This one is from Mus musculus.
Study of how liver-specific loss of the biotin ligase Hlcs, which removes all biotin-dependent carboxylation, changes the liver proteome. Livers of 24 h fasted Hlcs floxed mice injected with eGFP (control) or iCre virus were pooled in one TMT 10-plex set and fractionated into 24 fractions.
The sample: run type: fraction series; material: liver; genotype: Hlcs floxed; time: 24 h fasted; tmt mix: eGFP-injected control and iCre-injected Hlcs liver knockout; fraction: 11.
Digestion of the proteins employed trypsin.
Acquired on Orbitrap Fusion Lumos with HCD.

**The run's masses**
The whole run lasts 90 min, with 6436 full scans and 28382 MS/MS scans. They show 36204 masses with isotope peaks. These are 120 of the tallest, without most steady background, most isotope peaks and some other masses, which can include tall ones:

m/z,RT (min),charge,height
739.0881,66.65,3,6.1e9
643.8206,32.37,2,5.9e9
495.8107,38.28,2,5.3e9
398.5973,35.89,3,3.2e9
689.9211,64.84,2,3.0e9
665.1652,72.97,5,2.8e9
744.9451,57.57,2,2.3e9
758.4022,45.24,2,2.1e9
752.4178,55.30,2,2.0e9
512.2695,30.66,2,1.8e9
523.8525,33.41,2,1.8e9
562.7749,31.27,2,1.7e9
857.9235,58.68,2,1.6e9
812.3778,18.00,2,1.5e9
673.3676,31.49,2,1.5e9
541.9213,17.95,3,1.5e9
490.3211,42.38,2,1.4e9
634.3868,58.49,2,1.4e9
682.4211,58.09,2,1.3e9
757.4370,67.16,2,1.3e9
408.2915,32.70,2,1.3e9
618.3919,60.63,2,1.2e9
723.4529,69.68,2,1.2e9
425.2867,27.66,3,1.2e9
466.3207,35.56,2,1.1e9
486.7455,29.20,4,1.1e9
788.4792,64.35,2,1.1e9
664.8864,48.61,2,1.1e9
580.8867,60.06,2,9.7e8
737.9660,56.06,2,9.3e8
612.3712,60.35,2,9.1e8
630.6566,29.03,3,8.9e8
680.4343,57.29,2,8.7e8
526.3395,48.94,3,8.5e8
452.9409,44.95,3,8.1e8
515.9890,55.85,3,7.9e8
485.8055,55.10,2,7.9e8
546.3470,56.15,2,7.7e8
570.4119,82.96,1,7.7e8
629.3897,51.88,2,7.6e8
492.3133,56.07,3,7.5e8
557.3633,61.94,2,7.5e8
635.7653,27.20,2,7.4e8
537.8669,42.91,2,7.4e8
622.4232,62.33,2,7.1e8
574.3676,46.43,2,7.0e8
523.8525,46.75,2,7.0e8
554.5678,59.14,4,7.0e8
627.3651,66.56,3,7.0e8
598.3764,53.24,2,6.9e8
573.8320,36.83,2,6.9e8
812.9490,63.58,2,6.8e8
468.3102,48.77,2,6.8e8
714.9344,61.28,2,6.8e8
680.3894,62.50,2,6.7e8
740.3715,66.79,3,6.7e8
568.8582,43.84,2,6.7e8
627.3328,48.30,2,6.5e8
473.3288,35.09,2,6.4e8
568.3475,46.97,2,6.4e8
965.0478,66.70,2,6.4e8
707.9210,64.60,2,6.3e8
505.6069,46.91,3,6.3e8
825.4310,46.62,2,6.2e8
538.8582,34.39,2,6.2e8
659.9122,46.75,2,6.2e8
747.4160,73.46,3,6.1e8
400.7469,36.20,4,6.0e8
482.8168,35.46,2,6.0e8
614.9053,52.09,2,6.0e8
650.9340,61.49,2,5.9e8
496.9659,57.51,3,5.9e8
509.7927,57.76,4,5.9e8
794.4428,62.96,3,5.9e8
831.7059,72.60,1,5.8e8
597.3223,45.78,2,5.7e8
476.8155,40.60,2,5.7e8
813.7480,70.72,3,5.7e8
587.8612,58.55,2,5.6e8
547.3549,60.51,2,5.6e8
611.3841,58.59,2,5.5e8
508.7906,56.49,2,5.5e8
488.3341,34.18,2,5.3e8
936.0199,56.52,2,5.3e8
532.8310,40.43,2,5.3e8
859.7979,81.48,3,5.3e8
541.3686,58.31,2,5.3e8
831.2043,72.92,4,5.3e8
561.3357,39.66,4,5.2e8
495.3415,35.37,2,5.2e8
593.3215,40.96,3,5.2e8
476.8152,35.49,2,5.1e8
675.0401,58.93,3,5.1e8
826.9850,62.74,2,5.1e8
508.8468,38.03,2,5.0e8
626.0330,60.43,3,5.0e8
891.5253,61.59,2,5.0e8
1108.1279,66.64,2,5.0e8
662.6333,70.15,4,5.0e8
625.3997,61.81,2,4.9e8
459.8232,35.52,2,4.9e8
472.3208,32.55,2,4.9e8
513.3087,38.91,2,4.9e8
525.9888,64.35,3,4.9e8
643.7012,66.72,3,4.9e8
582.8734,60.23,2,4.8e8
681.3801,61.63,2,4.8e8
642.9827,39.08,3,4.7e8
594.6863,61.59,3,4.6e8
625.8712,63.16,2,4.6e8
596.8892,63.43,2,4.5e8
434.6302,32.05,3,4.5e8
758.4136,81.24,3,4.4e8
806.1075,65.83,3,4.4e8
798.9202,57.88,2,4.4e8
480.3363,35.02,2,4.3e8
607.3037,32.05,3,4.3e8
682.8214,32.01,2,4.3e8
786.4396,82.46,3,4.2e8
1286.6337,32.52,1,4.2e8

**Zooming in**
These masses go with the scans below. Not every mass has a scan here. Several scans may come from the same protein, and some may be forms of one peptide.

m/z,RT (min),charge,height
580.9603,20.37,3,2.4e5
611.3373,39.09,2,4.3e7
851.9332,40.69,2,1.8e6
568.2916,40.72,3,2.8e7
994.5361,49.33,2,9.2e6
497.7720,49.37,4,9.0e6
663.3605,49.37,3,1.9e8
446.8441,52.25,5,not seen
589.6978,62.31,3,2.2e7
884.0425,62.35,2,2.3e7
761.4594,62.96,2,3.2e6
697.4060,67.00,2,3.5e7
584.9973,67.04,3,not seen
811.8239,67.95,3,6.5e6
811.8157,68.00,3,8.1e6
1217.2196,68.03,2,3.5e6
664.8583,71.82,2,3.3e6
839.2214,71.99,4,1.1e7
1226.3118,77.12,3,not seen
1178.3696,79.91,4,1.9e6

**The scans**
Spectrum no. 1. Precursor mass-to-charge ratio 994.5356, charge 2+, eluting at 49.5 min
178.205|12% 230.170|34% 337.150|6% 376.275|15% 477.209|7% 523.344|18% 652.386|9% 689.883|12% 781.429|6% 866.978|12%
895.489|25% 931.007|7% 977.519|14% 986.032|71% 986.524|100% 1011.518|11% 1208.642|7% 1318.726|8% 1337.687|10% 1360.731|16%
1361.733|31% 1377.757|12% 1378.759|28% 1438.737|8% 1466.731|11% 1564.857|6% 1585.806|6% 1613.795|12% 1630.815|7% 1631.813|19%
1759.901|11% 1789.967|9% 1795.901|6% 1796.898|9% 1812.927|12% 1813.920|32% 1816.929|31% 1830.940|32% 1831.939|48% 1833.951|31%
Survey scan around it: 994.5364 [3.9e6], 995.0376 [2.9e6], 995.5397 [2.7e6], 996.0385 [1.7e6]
Sequence: QAGPASVPLRTEEEFK[TMT6plex] 0.90
Ion assignments:
178.205|12% [unassigned] 230.170|34% [whole tag] 337.150|6% [b4-NH3] 376.275|15% [y1] 477.209|7% [unassigned] 523.344|18% [y2] 652.386|9% [y3] 689.883|12% [unassigned] 781.429|6% [y4] 866.978|12% [unassigned]
895.489|25% [unassigned] 931.007|7% [unassigned] 977.519|14% [unassigned] 986.032|71% [unassigned] 986.524|100% [unassigned] 1011.518|11% [y6] 1208.642|7% [unassigned] 1318.726|8% [unassigned] 1337.687|10% [unassigned] 1360.731|16% [y9-NH3]
1361.733|31% [unassigned] 1377.757|12% [y9] 1378.759|28% [unassigned] 1438.737|8% [unassigned] 1466.731|11% [unassigned] 1564.857|6% [unassigned] 1585.806|6% [unassigned] 1613.795|12% [unassigned] 1630.815|7% [unassigned] 1631.813|19% [unassigned]
1759.901|11% [unassigned] 1789.967|9% [unassigned] 1795.901|6% [unassigned] 1796.898|9% [unassigned] 1812.927|12% [unassigned] 1813.920|32% [unassigned] 1816.929|31% [unassigned] 1830.940|32% [unassigned] 1831.939|48% [unassigned] 1833.951|31% [unassigned]

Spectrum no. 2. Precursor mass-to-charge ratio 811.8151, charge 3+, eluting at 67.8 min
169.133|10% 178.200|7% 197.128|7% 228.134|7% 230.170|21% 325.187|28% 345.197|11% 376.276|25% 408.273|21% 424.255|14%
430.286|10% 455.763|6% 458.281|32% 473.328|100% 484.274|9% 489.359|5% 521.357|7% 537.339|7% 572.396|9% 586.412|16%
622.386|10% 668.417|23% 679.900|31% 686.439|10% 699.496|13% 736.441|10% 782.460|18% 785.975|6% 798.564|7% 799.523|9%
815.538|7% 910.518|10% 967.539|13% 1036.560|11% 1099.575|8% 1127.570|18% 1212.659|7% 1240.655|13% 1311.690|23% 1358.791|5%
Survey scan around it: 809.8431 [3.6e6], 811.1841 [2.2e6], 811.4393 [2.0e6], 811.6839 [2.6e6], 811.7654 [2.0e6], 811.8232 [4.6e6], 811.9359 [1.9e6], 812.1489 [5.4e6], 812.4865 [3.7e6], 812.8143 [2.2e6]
Sequence: [TMT6plex]-DIPLNQGC[Carbamidomethyl]LAPVQVIIPK[TMT6plex] 0.99
Ion assignments:
169.133|10% [int. PV-CO] 178.200|7% [unassigned] 197.128|7% [int. PV] 228.134|7% [int. LN] 230.170|21% [whole tag] 325.187|28% [int. PLN] 345.197|11% [b1] 376.276|25% [y1] 408.273|21% [unassigned] 424.255|14% [int. PVQV]
430.286|10% [a2] 455.763|6% [unassigned] 458.281|32% [b2] 473.328|100% [y2] 484.274|9% [unassigned] 489.359|5% [unassigned] 521.357|7% [unassigned] 537.339|7% [int. PVQVI] 572.396|9% [unassigned] 586.412|16% [y3]
622.386|10% [unassigned] 668.417|23% [b4] 679.900|31% [unassigned] 686.439|10% [unassigned] 699.496|13% [y4] 736.441|10% [unassigned] 782.460|18% [b5] 785.975|6% [unassigned] 798.564|7% [y5] 799.523|9% [unassigned]
815.538|7% [unassigned] 910.518|10% [b6] 967.539|13% [b7] 1036.560|11% [unassigned] 1099.575|8% [a8] 1127.570|18% [b8] 1212.659|7% [a9] 1240.655|13% [b9] 1311.690|23% [b10] 1358.791|5% [unassigned]

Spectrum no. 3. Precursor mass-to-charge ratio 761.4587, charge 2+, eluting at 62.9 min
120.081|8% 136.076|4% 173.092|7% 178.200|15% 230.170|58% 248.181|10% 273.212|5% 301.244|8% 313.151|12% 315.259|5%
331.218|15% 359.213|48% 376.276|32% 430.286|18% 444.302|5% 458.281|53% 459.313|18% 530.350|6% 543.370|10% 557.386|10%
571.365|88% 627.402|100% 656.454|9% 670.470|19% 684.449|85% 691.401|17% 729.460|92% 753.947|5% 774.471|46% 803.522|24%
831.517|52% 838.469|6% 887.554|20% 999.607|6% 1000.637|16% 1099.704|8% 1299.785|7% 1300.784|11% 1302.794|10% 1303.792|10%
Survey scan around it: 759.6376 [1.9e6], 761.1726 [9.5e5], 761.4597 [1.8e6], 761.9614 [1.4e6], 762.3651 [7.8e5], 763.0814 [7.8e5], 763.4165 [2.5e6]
Sequence: [TMT6plex]-EVLLFPAM[Oxidation]K[TMT6plex] 0.99
Ion assignments:
120.081|8% [F immonium] 136.076|4% [unassigned] 173.092|7% [unassigned] 178.200|15% [unassigned] 230.170|58% [whole tag] 248.181|10% [unassigned] 273.212|5% [unassigned] 301.244|8% [unassigned] 313.151|12% [unassigned] 315.259|5% [unassigned]
331.218|15% [a1] 359.213|48% [b1] 376.276|32% [y1] 430.286|18% [a2] 444.302|5% [unassigned] 458.281|53% [b2] 459.313|18% [y2-CH4SO] 530.350|6% [y3-CH4SO] 543.370|10% [a3] 557.386|10% [unassigned]
571.365|88% [b3] 627.402|100% [y4-CH4SO] 656.454|9% [a4] 670.470|19% [unassigned] 684.449|85% [b4] 691.401|17% [y4] 729.460|92% [p-CH4SO^2+] 753.947|5% [unassigned] 774.471|46% [y5-CH4SO] 803.522|24% [a5]
831.517|52% [b5] 838.469|6% [y5] 887.554|20% [y6-CH4SO] 999.607|6% [b7] 1000.637|16% [y7-CH4SO] 1099.704|8% [y8-CH4SO] 1299.785|7% [unassigned] 1300.784|11% [unassigned] 1302.794|10% [unassigned] 1303.792|10% [unassigned]

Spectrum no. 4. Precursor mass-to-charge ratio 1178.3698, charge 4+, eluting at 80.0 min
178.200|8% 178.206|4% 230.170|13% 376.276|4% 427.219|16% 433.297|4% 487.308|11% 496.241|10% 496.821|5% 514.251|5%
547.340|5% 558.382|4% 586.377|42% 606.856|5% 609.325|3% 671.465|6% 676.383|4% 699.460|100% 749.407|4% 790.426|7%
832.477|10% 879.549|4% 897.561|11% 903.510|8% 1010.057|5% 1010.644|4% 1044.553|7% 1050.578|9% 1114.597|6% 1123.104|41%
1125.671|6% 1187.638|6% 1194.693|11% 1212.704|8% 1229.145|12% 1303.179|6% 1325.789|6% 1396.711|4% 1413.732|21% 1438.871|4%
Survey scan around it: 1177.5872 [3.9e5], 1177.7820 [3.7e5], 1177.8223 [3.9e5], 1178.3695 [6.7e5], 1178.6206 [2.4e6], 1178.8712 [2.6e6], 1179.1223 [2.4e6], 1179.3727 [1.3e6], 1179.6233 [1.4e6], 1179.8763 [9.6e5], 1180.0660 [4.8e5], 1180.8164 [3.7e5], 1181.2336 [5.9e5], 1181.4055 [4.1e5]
Sequence: [TMT6plex]-GTVVIPTLDSLLFDNYEFPDPETFK[TMT6plex]PEHFLNENGK[TMT6plex] 0.99
Ion assignments:
178.200|8% [unassigned] 178.206|4% [unassigned] 230.170|13% [whole tag] 376.276|4% [y1] 427.219|16% [int. PTLD] 433.297|4% [y2] 487.308|11% [b3] 496.241|10% [unassigned] 496.821|5% [unassigned] 514.251|5% [int. PTLDS]
547.340|5% [y3] 558.382|4% [a4] 586.377|42% [b4] 606.856|5% [unassigned] 609.325|3% [unassigned] 671.465|6% [a5] 676.383|4% [y4] 699.460|100% [b5] 749.407|4% [unassigned] 790.426|7% [y5]
832.477|10% [int. PETFK[TMT6plex]] 879.549|4% [b7-H2O] 897.561|11% [b7] 903.510|8% [y6] 1010.057|5% [y13^2+] 1010.644|4% [b8] 1044.553|7% [unassigned] 1050.578|9% [y7] 1114.597|6% [y15-NH3^2+] 1123.104|41% [y15^2+]
1125.671|6% [b9] 1187.638|6% [y8] 1194.693|11% [b10-H2O] 1212.704|8% [b10] 1229.145|12% [y17^2+] 1303.179|6% [unassigned] 1325.789|6% [b11] 1396.711|4% [y10-NH3] 1413.732|21% [y10] 1438.871|4% [b12]

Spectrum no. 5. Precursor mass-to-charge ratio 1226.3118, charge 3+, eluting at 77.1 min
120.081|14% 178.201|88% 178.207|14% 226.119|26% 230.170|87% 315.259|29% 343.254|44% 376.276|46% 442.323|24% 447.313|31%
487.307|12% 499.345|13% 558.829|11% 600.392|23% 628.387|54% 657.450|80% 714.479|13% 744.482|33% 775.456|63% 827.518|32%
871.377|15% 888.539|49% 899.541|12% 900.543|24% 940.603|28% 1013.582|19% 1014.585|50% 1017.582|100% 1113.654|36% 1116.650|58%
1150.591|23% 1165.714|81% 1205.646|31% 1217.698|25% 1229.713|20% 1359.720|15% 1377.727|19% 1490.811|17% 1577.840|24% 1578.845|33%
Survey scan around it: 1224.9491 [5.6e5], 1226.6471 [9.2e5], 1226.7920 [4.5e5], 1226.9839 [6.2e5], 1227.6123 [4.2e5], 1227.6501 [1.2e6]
Sequence: [TMT6plex]-LVGEFLEVTC[Carbamidomethyl]ISPTFIC[Carbamidomethyl]DHPQIM[Oxidation]SPLAK[TMT6plex] 0.99
Ion assignments:
120.081|14% [F immonium] 178.201|88% [unassigned] 178.207|14% [unassigned] 226.119|26% [int. PQ] 230.170|87% [whole tag] 315.259|29% [a1] 343.254|44% [b1] 376.276|46% [y1] 442.323|24% [b2] 447.313|31% [y2]
487.307|12% [unassigned] 499.345|13% [b3] 558.829|11% [unassigned] 600.392|23% [a4] 628.387|54% [b4] 657.450|80% [y4] 714.479|13% [unassigned] 744.482|33% [y5] 775.456|63% [b5] 827.518|32% [y6-CH4SO]
871.377|15% [unassigned] 888.539|49% [b6] 899.541|12% [unassigned] 900.543|24% [unassigned] 940.603|28% [y7-CH4SO] 1013.582|19% [unassigned] 1014.585|50% [unassigned] 1017.582|100% [b7] 1113.654|36% [unassigned] 1116.650|58% [b8]
1150.591|23% [unassigned] 1165.714|81% [y9-CH4SO] 1205.646|31% [unassigned] 1217.698|25% [b9] 1229.713|20% [y9] 1359.720|15% [b10-H2O] 1377.727|19% [b10] 1490.811|17% [b11] 1577.840|24% [b12] 1578.845|33% [b12 isotope]

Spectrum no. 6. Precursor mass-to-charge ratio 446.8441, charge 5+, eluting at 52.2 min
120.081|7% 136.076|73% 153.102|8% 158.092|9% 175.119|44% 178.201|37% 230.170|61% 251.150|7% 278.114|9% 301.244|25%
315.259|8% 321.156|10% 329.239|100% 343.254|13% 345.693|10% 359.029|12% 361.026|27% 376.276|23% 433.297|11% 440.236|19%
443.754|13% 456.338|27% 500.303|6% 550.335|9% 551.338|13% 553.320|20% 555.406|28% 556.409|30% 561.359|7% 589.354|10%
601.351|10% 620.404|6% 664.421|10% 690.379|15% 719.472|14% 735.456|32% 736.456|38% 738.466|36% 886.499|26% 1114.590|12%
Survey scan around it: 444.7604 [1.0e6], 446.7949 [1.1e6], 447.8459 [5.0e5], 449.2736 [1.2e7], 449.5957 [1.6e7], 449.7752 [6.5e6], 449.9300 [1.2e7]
Sequence: [TMT6plex]-VPYYNIHPMPVHLHQR 0.99
Ion assignments:
120.081|7% [unassigned] 136.076|73% [Y immonium] 153.102|8% [unassigned] 158.092|9% [y1-NH3] 175.119|44% [y1] 178.201|37% [unassigned] 230.170|61% [whole tag] 251.150|7% [int. IH] 278.114|9% [int. YN] 301.244|25% [a1]
315.259|8% [unassigned] 321.156|10% [unassigned] 329.239|100% [b1] 343.254|13% [unassigned] 345.693|10% [y5^2+] 359.029|12% [unassigned] 361.026|27% [unassigned] 376.276|23% [unassigned] 433.297|11% [unassigned] 440.236|19% [y3]
443.754|13% [y7^2+] 456.338|27% [unassigned] 500.303|6% [unassigned] 550.335|9% [unassigned] 551.338|13% [unassigned] 553.320|20% [y4] 555.406|28% [unassigned] 556.409|30% [unassigned] 561.359|7% [a3] 589.354|10% [b3]
601.351|10% [unassigned] 620.404|6% [unassigned] 664.421|10% [unassigned] 690.379|15% [y5] 719.472|14% [unassigned] 735.456|32% [unassigned] 736.456|38% [unassigned] 738.466|36% [unassigned] 886.499|26% [y7] 1114.590|12% [y9]

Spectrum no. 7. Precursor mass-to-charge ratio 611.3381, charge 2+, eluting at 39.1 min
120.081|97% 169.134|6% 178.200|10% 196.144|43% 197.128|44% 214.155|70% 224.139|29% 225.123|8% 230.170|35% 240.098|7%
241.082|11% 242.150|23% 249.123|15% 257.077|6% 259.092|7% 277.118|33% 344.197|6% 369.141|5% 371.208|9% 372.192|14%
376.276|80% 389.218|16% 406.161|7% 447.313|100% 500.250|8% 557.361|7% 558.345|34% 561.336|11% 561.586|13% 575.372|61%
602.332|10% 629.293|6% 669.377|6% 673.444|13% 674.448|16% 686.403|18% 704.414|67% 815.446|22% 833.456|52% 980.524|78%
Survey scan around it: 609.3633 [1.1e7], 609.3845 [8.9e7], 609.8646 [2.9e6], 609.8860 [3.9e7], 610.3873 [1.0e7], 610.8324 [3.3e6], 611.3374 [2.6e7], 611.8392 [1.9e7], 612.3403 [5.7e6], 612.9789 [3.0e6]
Sequence: QLFEEQAK[TMT6plex] 0.99
Ion assignments:
120.081|97% [F immonium] 169.134|6% [unassigned] 178.200|10% [unassigned] 196.144|43% [unassigned] 197.128|44% [unassigned] 214.155|70% [a2] 224.139|29% [b2-H2O] 225.123|8% [b2-NH3] 230.170|35% [whole tag] 240.098|7% [unassigned]
241.082|11% [int. EE-H2O] 242.150|23% [b2] 249.123|15% [int. FE-CO] 257.077|6% [unassigned] 259.092|7% [int. EE] 277.118|33% [int. FE] 344.197|6% [y4-NH3^2+] 369.141|5% [unassigned] 371.208|9% [b3-H2O] 372.192|14% [b3-NH3]
376.276|80% [y1] 389.218|16% [b3] 406.161|7% [int. FEE] 447.313|100% [y2] 500.250|8% [b4-H2O] 557.361|7% [y3-H2O] 558.345|34% [y3-NH3] 561.336|11% [unassigned] 561.586|13% [unassigned] 575.372|61% [y3]
602.332|10% [p-H2O^2+] 629.293|6% [b5-H2O] 669.377|6% [unassigned] 673.444|13% [unassigned] 674.448|16% [unassigned] 686.403|18% [y4-H2O] 704.414|67% [y4] 815.446|22% [y5-H2O] 833.456|52% [y5] 980.524|78% [y6]

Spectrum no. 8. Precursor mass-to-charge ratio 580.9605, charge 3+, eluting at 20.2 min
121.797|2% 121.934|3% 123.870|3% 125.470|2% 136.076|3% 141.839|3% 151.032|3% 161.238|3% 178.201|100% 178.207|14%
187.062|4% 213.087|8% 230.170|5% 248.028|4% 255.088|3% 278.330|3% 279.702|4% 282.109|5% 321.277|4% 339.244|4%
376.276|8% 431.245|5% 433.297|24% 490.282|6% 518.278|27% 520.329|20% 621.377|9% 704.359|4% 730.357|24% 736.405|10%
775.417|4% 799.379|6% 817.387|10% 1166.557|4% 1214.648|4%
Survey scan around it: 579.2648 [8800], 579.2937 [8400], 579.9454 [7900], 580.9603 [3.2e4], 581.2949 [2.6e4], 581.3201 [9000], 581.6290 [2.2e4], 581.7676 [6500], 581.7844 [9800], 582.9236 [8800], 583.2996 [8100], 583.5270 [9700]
Sequence: [TMT6plex]-SNSPDSSTDTSGK[TMT6plex] 0.99
Ion assignments:
121.797|2% [unassigned] 121.934|3% [unassigned] 123.870|3% [unassigned] 125.470|2% [unassigned] 136.076|3% [unassigned] 141.839|3% [unassigned] 151.032|3% [unassigned] 161.238|3% [unassigned] 178.201|100% [unassigned] 178.207|14% [unassigned]
187.062|4% [unassigned] 213.087|8% [int. PD] 230.170|5% [whole tag] 248.028|4% [unassigned] 255.088|3% [unassigned] 278.330|3% [unassigned] 279.702|4% [unassigned] 282.109|5% [unassigned] 321.277|4% [unassigned] 339.244|4% [unassigned]
376.276|8% [y1] 431.245|5% [b2] 433.297|24% [y2] 490.282|6% [a3] 518.278|27% [b3] 520.329|20% [y3] 621.377|9% [y4] 704.359|4% [unassigned] 730.357|24% [b5] 736.405|10% [y5]
775.417|4% [unassigned] 799.379|6% [b6-H2O] 817.387|10% [b6] 1166.557|4% [unassigned] 1214.648|4% [unassigned]

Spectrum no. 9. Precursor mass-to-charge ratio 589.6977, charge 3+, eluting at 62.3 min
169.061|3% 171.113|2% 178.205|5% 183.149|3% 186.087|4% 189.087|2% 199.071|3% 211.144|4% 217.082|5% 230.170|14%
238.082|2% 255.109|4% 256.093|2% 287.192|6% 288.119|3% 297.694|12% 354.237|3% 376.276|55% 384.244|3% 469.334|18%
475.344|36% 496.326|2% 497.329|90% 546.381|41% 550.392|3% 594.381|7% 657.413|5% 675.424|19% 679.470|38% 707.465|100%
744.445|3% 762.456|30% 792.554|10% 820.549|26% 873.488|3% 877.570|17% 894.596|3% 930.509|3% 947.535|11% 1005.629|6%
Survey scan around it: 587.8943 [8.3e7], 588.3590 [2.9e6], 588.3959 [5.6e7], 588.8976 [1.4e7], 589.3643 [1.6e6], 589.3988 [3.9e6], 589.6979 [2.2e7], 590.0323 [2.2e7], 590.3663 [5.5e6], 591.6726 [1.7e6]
Sequence: [TMT6plex]-GPLPLLGQSEAVK[TMT6plex] 0.99
Ion assignments:
169.061|3% [unassigned] 171.113|2% [int. LG] 178.205|5% [unassigned] 183.149|3% [int. PL-CO] 186.087|4% [int. GQ] 189.087|2% [int. SE-CO] 199.071|3% [int. SE-H2O] 211.144|4% [int. PL] 217.082|5% [int. SE] 230.170|14% [whole tag]
238.082|2% [unassigned] 255.109|4% [unassigned] 256.093|2% [unassigned] 287.192|6% [b1] 288.119|3% [int. SEA] 297.694|12% [unassigned] 354.237|3% [unassigned] 376.276|55% [y1] 384.244|3% [b2] 469.334|18% [a3]
475.344|36% [y2] 496.326|2% [unassigned] 497.329|90% [b3] 546.381|41% [y3] 550.392|3% [unassigned] 594.381|7% [b4] 657.413|5% [y4-H2O] 675.424|19% [y4] 679.470|38% [a5] 707.465|100% [b5]
744.445|3% [y5-H2O] 762.456|30% [y5] 792.554|10% [a6] 820.549|26% [b6] 873.488|3% [y6-NH3] 877.570|17% [b7] 894.596|3% [unassigned] 930.509|3% [y7-NH3] 947.535|11% [y7] 1005.629|6% [b8]

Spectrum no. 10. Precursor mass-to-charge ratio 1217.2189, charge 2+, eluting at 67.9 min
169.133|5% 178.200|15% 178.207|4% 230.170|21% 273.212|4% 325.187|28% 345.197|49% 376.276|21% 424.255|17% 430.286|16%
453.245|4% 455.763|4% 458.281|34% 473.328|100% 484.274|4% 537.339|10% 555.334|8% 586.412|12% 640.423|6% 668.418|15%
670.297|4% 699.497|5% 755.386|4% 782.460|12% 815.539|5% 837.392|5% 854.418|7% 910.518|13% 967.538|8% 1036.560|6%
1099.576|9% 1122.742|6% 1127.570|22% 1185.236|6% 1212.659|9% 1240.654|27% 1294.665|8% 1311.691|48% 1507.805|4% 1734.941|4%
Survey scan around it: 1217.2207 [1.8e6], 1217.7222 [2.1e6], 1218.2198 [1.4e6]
The same neutral mass as scan 2, at another charge and at about the same time. Shared peaks include that scan's b7, b8, b9, b10, y1, y2, y3 and y4.
Sequence: [TMT6plex]-DIPLNQGC[Carbamidomethyl]LAPVQVIIPK[TMT6plex] 0.99
Ion assignments:
169.133|5% [unassigned] 178.200|15% [unassigned] 178.207|4% [unassigned] 230.170|21% [whole tag] 273.212|4% [unassigned] 325.187|28% [int. PLN] 345.197|49% [b1] 376.276|21% [y1] 424.255|17% [int. PVQV] 430.286|16% [a2]
453.245|4% [int. PLNQ] 455.763|4% [unassigned] 458.281|34% [b2] 473.328|100% [y2] 484.274|4% [unassigned] 537.339|10% [int. PVQVI] 555.334|8% [b3] 586.412|12% [y3] 640.423|6% [a4] 668.418|15% [b4]
670.297|4% [int. PLNQGC[Carbamidomethyl]] 699.497|5% [y4] 755.386|4% [unassigned] 782.460|12% [b5] 815.539|5% [unassigned] 837.392|5% [unassigned] 854.418|7% [unassigned] 910.518|13% [b6] 967.538|8% [b7] 1036.560|6% [unassigned]
1099.576|9% [a8] 1122.742|6% [y8] 1127.570|22% [b8] 1185.236|6% [unassigned] 1212.659|9% [a9] 1240.654|27% [b9] 1294.665|8% [b10-NH3] 1311.691|48% [b10] 1507.805|4% [b12] 1734.941|4% [b14]

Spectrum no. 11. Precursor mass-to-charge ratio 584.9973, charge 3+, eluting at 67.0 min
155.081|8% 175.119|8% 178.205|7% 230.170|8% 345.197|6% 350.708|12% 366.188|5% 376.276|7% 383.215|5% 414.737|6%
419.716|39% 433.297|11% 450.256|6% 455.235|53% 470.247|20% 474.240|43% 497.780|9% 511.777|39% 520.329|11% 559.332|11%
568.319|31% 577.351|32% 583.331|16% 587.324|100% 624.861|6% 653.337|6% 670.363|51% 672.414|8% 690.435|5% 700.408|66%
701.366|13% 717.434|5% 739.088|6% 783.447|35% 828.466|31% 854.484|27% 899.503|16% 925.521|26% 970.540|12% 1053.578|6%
Sequence: [TMT6plex]-DELLQAALSLSHAR 0.99
Ion assignments:
155.081|8% [unassigned] 175.119|8% [y1] 178.205|7% [unassigned] 230.170|8% [whole tag] 345.197|6% [b1] 350.708|12% [unassigned] 366.188|5% [y3-NH3] 376.276|7% [unassigned] 383.215|5% [y3] 414.737|6% [unassigned]
419.716|39% [unassigned] 433.297|11% [unassigned] 450.256|6% [unassigned] 455.235|53% [unassigned] 470.247|20% [y4] 474.240|43% [b2] 497.780|9% [unassigned] 511.777|39% [unassigned] 520.329|11% [unassigned] 559.332|11% [a3]
568.319|31% [unassigned] 577.351|32% [unassigned] 583.331|16% [y5] 587.324|100% [b3] 624.861|6% [unassigned] 653.337|6% [y6-NH3] 670.363|51% [y6] 672.414|8% [a4] 690.435|5% [unassigned] 700.408|66% [b4]
701.366|13% [unassigned] 717.434|5% [unassigned] 739.088|6% [unassigned] 783.447|35% [y7] 828.466|31% [b5] 854.484|27% [y8] 899.503|16% [b6] 925.521|26% [y9] 970.540|12% [b7] 1053.578|6% [y10]

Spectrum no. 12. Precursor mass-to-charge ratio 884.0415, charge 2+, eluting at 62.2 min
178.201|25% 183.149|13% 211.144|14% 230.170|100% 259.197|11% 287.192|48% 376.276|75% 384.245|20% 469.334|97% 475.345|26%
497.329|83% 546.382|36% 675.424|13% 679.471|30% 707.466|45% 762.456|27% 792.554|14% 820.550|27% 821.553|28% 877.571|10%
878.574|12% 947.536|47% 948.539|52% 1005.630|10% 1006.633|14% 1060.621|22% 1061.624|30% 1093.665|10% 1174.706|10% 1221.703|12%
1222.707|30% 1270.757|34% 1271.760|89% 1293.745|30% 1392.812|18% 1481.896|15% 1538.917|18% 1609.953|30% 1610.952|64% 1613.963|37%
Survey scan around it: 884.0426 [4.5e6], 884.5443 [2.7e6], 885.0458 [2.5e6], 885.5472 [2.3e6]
The same neutral mass as scan 9, in a different charge state and at about the same time. Shared peaks include scan 9's b7, b8, y1, y2, y3, y4, y5 and y7.
Sequence: [TMT6plex]-GPLPLLGQSEAVK[TMT6plex] 0.99
Ion assignments:
178.201|25% [unassigned] 183.149|13% [int. PL-CO] 211.144|14% [int. PL] 230.170|100% [whole tag] 259.197|11% [a1] 287.192|48% [b1] 376.276|75% [y1] 384.245|20% [b2] 469.334|97% [a3] 475.345|26% [y2]
497.329|83% [b3] 546.382|36% [y3] 675.424|13% [y4] 679.471|30% [a5] 707.466|45% [b5] 762.456|27% [y5] 792.554|14% [a6] 820.550|27% [b6] 821.553|28% [b6 isotope] 877.571|10% [b7]
878.574|12% [unassigned] 947.536|47% [y7] 948.539|52% [y7 isotope] 1005.630|10% [b8] 1006.633|14% [unassigned] 1060.621|22% [y8] 1061.624|30% [unassigned] 1093.665|10% [unassigned] 1174.706|10% [unassigned] 1221.703|12% [b10]
1222.707|30% [unassigned] 1270.757|34% [y10] 1271.760|89% [unassigned] 1293.745|30% [unassigned] 1392.812|18% [unassigned] 1481.896|15% [unassigned] 1538.917|18% [unassigned] 1609.953|30% [unassigned] 1610.952|64% [unassigned] 1613.963|37% [unassigned]

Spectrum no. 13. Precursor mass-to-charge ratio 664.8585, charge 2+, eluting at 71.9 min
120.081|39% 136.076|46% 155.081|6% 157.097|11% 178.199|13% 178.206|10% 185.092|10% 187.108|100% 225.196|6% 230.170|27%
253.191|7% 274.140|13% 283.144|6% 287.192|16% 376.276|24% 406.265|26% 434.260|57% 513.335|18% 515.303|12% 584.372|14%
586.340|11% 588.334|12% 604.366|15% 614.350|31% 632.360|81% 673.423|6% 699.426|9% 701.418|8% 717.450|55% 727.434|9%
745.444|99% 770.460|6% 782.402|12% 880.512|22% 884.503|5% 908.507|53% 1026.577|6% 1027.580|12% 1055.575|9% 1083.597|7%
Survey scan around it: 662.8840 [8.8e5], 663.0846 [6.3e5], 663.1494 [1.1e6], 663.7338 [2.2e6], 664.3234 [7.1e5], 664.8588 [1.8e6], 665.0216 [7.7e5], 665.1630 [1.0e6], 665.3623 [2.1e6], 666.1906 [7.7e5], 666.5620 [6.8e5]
Sequence: [TMT6plex]-GFPTIYFSPA 0.99
Ion assignments:
120.081|39% [F immonium] 136.076|46% [Y immonium] 155.081|6% [unassigned] 157.097|11% [int. SP-CO] 178.199|13% [unassigned] 178.206|10% [unassigned] 185.092|10% [int. SP] 187.108|100% [y2] 225.196|6% [unassigned] 230.170|27% [whole tag]
253.191|7% [unassigned] 274.140|13% [y3] 283.144|6% [unassigned] 287.192|16% [b1] 376.276|24% [unassigned] 406.265|26% [a2] 434.260|57% [b2] 513.335|18% [unassigned] 515.303|12% [unassigned] 584.372|14% [unassigned]
586.340|11% [unassigned] 588.334|12% [unassigned] 604.366|15% [a4] 614.350|31% [b4-H2O] 632.360|81% [b4] 673.423|6% [unassigned] 699.426|9% [unassigned] 701.418|8% [unassigned] 717.450|55% [a5] 727.434|9% [b5-H2O]
745.444|99% [b5] 770.460|6% [unassigned] 782.402|12% [unassigned] 880.512|22% [a6] 884.503|5% [unassigned] 908.507|53% [b6] 1026.577|6% [unassigned] 1027.580|12% [a7] 1055.575|9% [b7] 1083.597|7% [unassigned]

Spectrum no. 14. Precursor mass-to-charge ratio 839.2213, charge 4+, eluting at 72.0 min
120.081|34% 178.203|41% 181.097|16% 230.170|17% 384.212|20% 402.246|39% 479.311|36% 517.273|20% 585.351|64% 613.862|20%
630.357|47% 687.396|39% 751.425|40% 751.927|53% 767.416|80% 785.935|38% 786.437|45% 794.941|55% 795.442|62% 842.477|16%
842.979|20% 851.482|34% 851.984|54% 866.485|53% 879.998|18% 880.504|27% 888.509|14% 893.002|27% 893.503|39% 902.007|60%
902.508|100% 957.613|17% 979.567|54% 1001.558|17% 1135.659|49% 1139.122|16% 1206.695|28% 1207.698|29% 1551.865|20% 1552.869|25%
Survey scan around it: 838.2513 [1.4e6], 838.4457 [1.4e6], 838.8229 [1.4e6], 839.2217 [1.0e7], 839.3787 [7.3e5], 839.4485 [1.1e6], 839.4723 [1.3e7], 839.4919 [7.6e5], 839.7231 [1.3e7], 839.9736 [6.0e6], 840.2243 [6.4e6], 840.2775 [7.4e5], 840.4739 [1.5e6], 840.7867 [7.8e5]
Sequence: [TMT6plex]-ELQK[TMT6plex]PDGFQSLTPTFAGVLVHIDNLR 0.99
Ion assignments:
120.081|34% [F immonium] 178.203|41% [unassigned] 181.097|16% [unassigned] 230.170|17% [whole tag] 384.212|20% [y6^2+] 402.246|39% [y3] 479.311|36% [b4^2+] 517.273|20% [y4] 585.351|64% [b6^2+] 613.862|20% [b7^2+]
630.357|47% [y5] 687.396|39% [b8^2+] 751.425|40% [b9^2+] 751.927|53% [b9^2+ isotope] 767.416|80% [y6] 785.935|38% [b10-H2O^2+] 786.437|45% [b10-H2O^2+ isotope] 794.941|55% [b10^2+] 795.442|62% [b10^2+ isotope] 842.477|16% [b11-H2O^2+]
842.979|20% [b11-H2O^2+ isotope] 851.482|34% [b11^2+] 851.984|54% [b11^2+ isotope] 866.485|53% [y7] 879.998|18% [unassigned] 880.504|27% [unassigned] 888.509|14% [unassigned] 893.002|27% [b12-H2O^2+] 893.503|39% [b12-H2O^2+ isotope] 902.007|60% [b12^2+]
902.508|100% [b12^2+ isotope] 957.613|17% [b4] 979.567|54% [y8] 1001.558|17% [unassigned] 1135.659|49% [y10] 1139.122|16% [unassigned] 1206.695|28% [y11] 1207.698|29% [y11 isotope] 1551.865|20% [y14] 1552.869|25% [y14 isotope]

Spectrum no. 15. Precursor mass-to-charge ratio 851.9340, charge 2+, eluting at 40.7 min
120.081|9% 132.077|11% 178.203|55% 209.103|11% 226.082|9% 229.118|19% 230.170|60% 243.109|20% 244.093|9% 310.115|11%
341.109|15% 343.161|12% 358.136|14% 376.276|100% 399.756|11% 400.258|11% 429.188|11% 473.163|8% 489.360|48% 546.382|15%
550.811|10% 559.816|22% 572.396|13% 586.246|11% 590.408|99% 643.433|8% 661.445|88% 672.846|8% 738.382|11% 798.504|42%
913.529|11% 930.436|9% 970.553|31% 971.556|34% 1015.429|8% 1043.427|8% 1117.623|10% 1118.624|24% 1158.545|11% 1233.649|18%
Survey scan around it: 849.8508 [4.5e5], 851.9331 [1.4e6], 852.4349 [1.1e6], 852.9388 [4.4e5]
Sequence: LDNQDFGDHATLK[TMT6plex] 0.99
Ion assignments:
120.081|9% [F immonium] 132.077|11% [unassigned] 178.203|55% [unassigned] 209.103|11% [int. HA] 226.082|9% [unassigned] 229.118|19% [b2] 230.170|60% [whole tag] 243.109|20% [int. NQ] 244.093|9% [int. QD] 310.115|11% [int. GDH]
341.109|15% [unassigned] 343.161|12% [b3] 358.136|14% [int. DNQ] 376.276|100% [y1] 399.756|11% [unassigned] 400.258|11% [unassigned] 429.188|11% [unassigned] 473.163|8% [int. DNQD] 489.360|48% [y2] 546.382|15% [unassigned]
550.811|10% [unassigned] 559.816|22% [unassigned] 572.396|13% [y3-H2O] 586.246|11% [b5] 590.408|99% [y3] 643.433|8% [y4-H2O] 661.445|88% [y4] 672.846|8% [unassigned] 738.382|11% [unassigned] 798.504|42% [y5]
913.529|11% [y6] 930.436|9% [unassigned] 970.553|31% [y7] 971.556|34% [y7 isotope] 1015.429|8% [unassigned] 1043.427|8% [unassigned] 1117.623|10% [y8] 1118.624|24% [unassigned] 1158.545|11% [unassigned] 1233.649|18% [unassigned]

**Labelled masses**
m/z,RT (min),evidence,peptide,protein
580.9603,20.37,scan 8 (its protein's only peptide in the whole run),[TMT6plex]-SNSPDSSTDTSGK[TMT6plex],Mtpap (rests on one peptide)
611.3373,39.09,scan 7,QLFEEQAK[TMT6plex],Kars1
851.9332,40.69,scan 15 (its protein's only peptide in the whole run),LDNQDFGDHATLK[TMT6plex],Serpinf2 (rests on one peptide)
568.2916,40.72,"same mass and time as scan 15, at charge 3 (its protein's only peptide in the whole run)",LDNQDFGDHATLK[TMT6plex],Serpinf2 (rests on one peptide)
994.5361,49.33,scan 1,QAGPASVPLRTEEEFK[TMT6plex],Pdia3
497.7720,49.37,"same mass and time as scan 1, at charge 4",QAGPASVPLRTEEEFK[TMT6plex],Pdia3
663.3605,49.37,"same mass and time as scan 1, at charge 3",QAGPASVPLRTEEEFK[TMT6plex],Pdia3
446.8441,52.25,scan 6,[TMT6plex]-VPYYNIHPMPVHLHQR,H6pd
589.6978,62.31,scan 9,[TMT6plex]-GPLPLLGQSEAVK[TMT6plex],Dglucy
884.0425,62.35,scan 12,[TMT6plex]-GPLPLLGQSEAVK[TMT6plex],Dglucy
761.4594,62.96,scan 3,[TMT6plex]-EVLLFPAM[Oxidation]K[TMT6plex],Kars1
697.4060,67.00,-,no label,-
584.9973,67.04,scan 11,[TMT6plex]-DELLQAALSLSHAR,Dglucy
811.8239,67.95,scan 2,[TMT6plex]-DIPLNQGC[Carbamidomethyl]LAPVQVIIPK[TMT6plex],Oplah
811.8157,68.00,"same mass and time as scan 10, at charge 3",[TMT6plex]-DIPLNQGC[Carbamidomethyl]LAPVQVIIPK[TMT6plex],Oplah
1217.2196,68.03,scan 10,[TMT6plex]-DIPLNQGC[Carbamidomethyl]LAPVQVIIPK[TMT6plex],Oplah
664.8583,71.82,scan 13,[TMT6plex]-GFPTIYFSPA,Pdia3
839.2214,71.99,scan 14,[TMT6plex]-ELQK[TMT6plex]PDGFQSLTPTFAGVLVHIDNLR,H6pd
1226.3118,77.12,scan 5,[TMT6plex]-LVGEFLEVTC[Carbamidomethyl]ISPTFIC[Carbamidomethyl]DHPQIM[Oxidation]SPLAK[TMT6plex],Kars1
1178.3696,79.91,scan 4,[TMT6plex]-GTVVIPTLDSLLFDNYEFPDPETFK[TMT6plex]PEHFLNENGK[TMT6plex],Cyp2e1

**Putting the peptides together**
- Scans 1 and 13: 2 peptides of Protein disulfide-isomerase A3 (Pdia3, P27773). These scans cover residues 131-146 and 449-458 of its 505 residues.
- Scans 3, 5 and 7: 3 peptides of Lysine--tRNA ligase (Kars1, Q99MN1). These scans cover residues 445-472, 508-515 and 564-572 of its 595 residues.
- Scans 6 and 14: 2 peptides of GDH/6PGL endoplasmic bifunctional protein (H6pd, Q8CFX1). These scans cover residues 320-345 and 644-659 of its 789 residues.
- Scans 9, 11 and 12: 2 peptides of D-glutamate cyclase, mitochondrial (Dglucy, Q8BH86). These scans cover residues 59-71 and 319-332 of its 617 residues.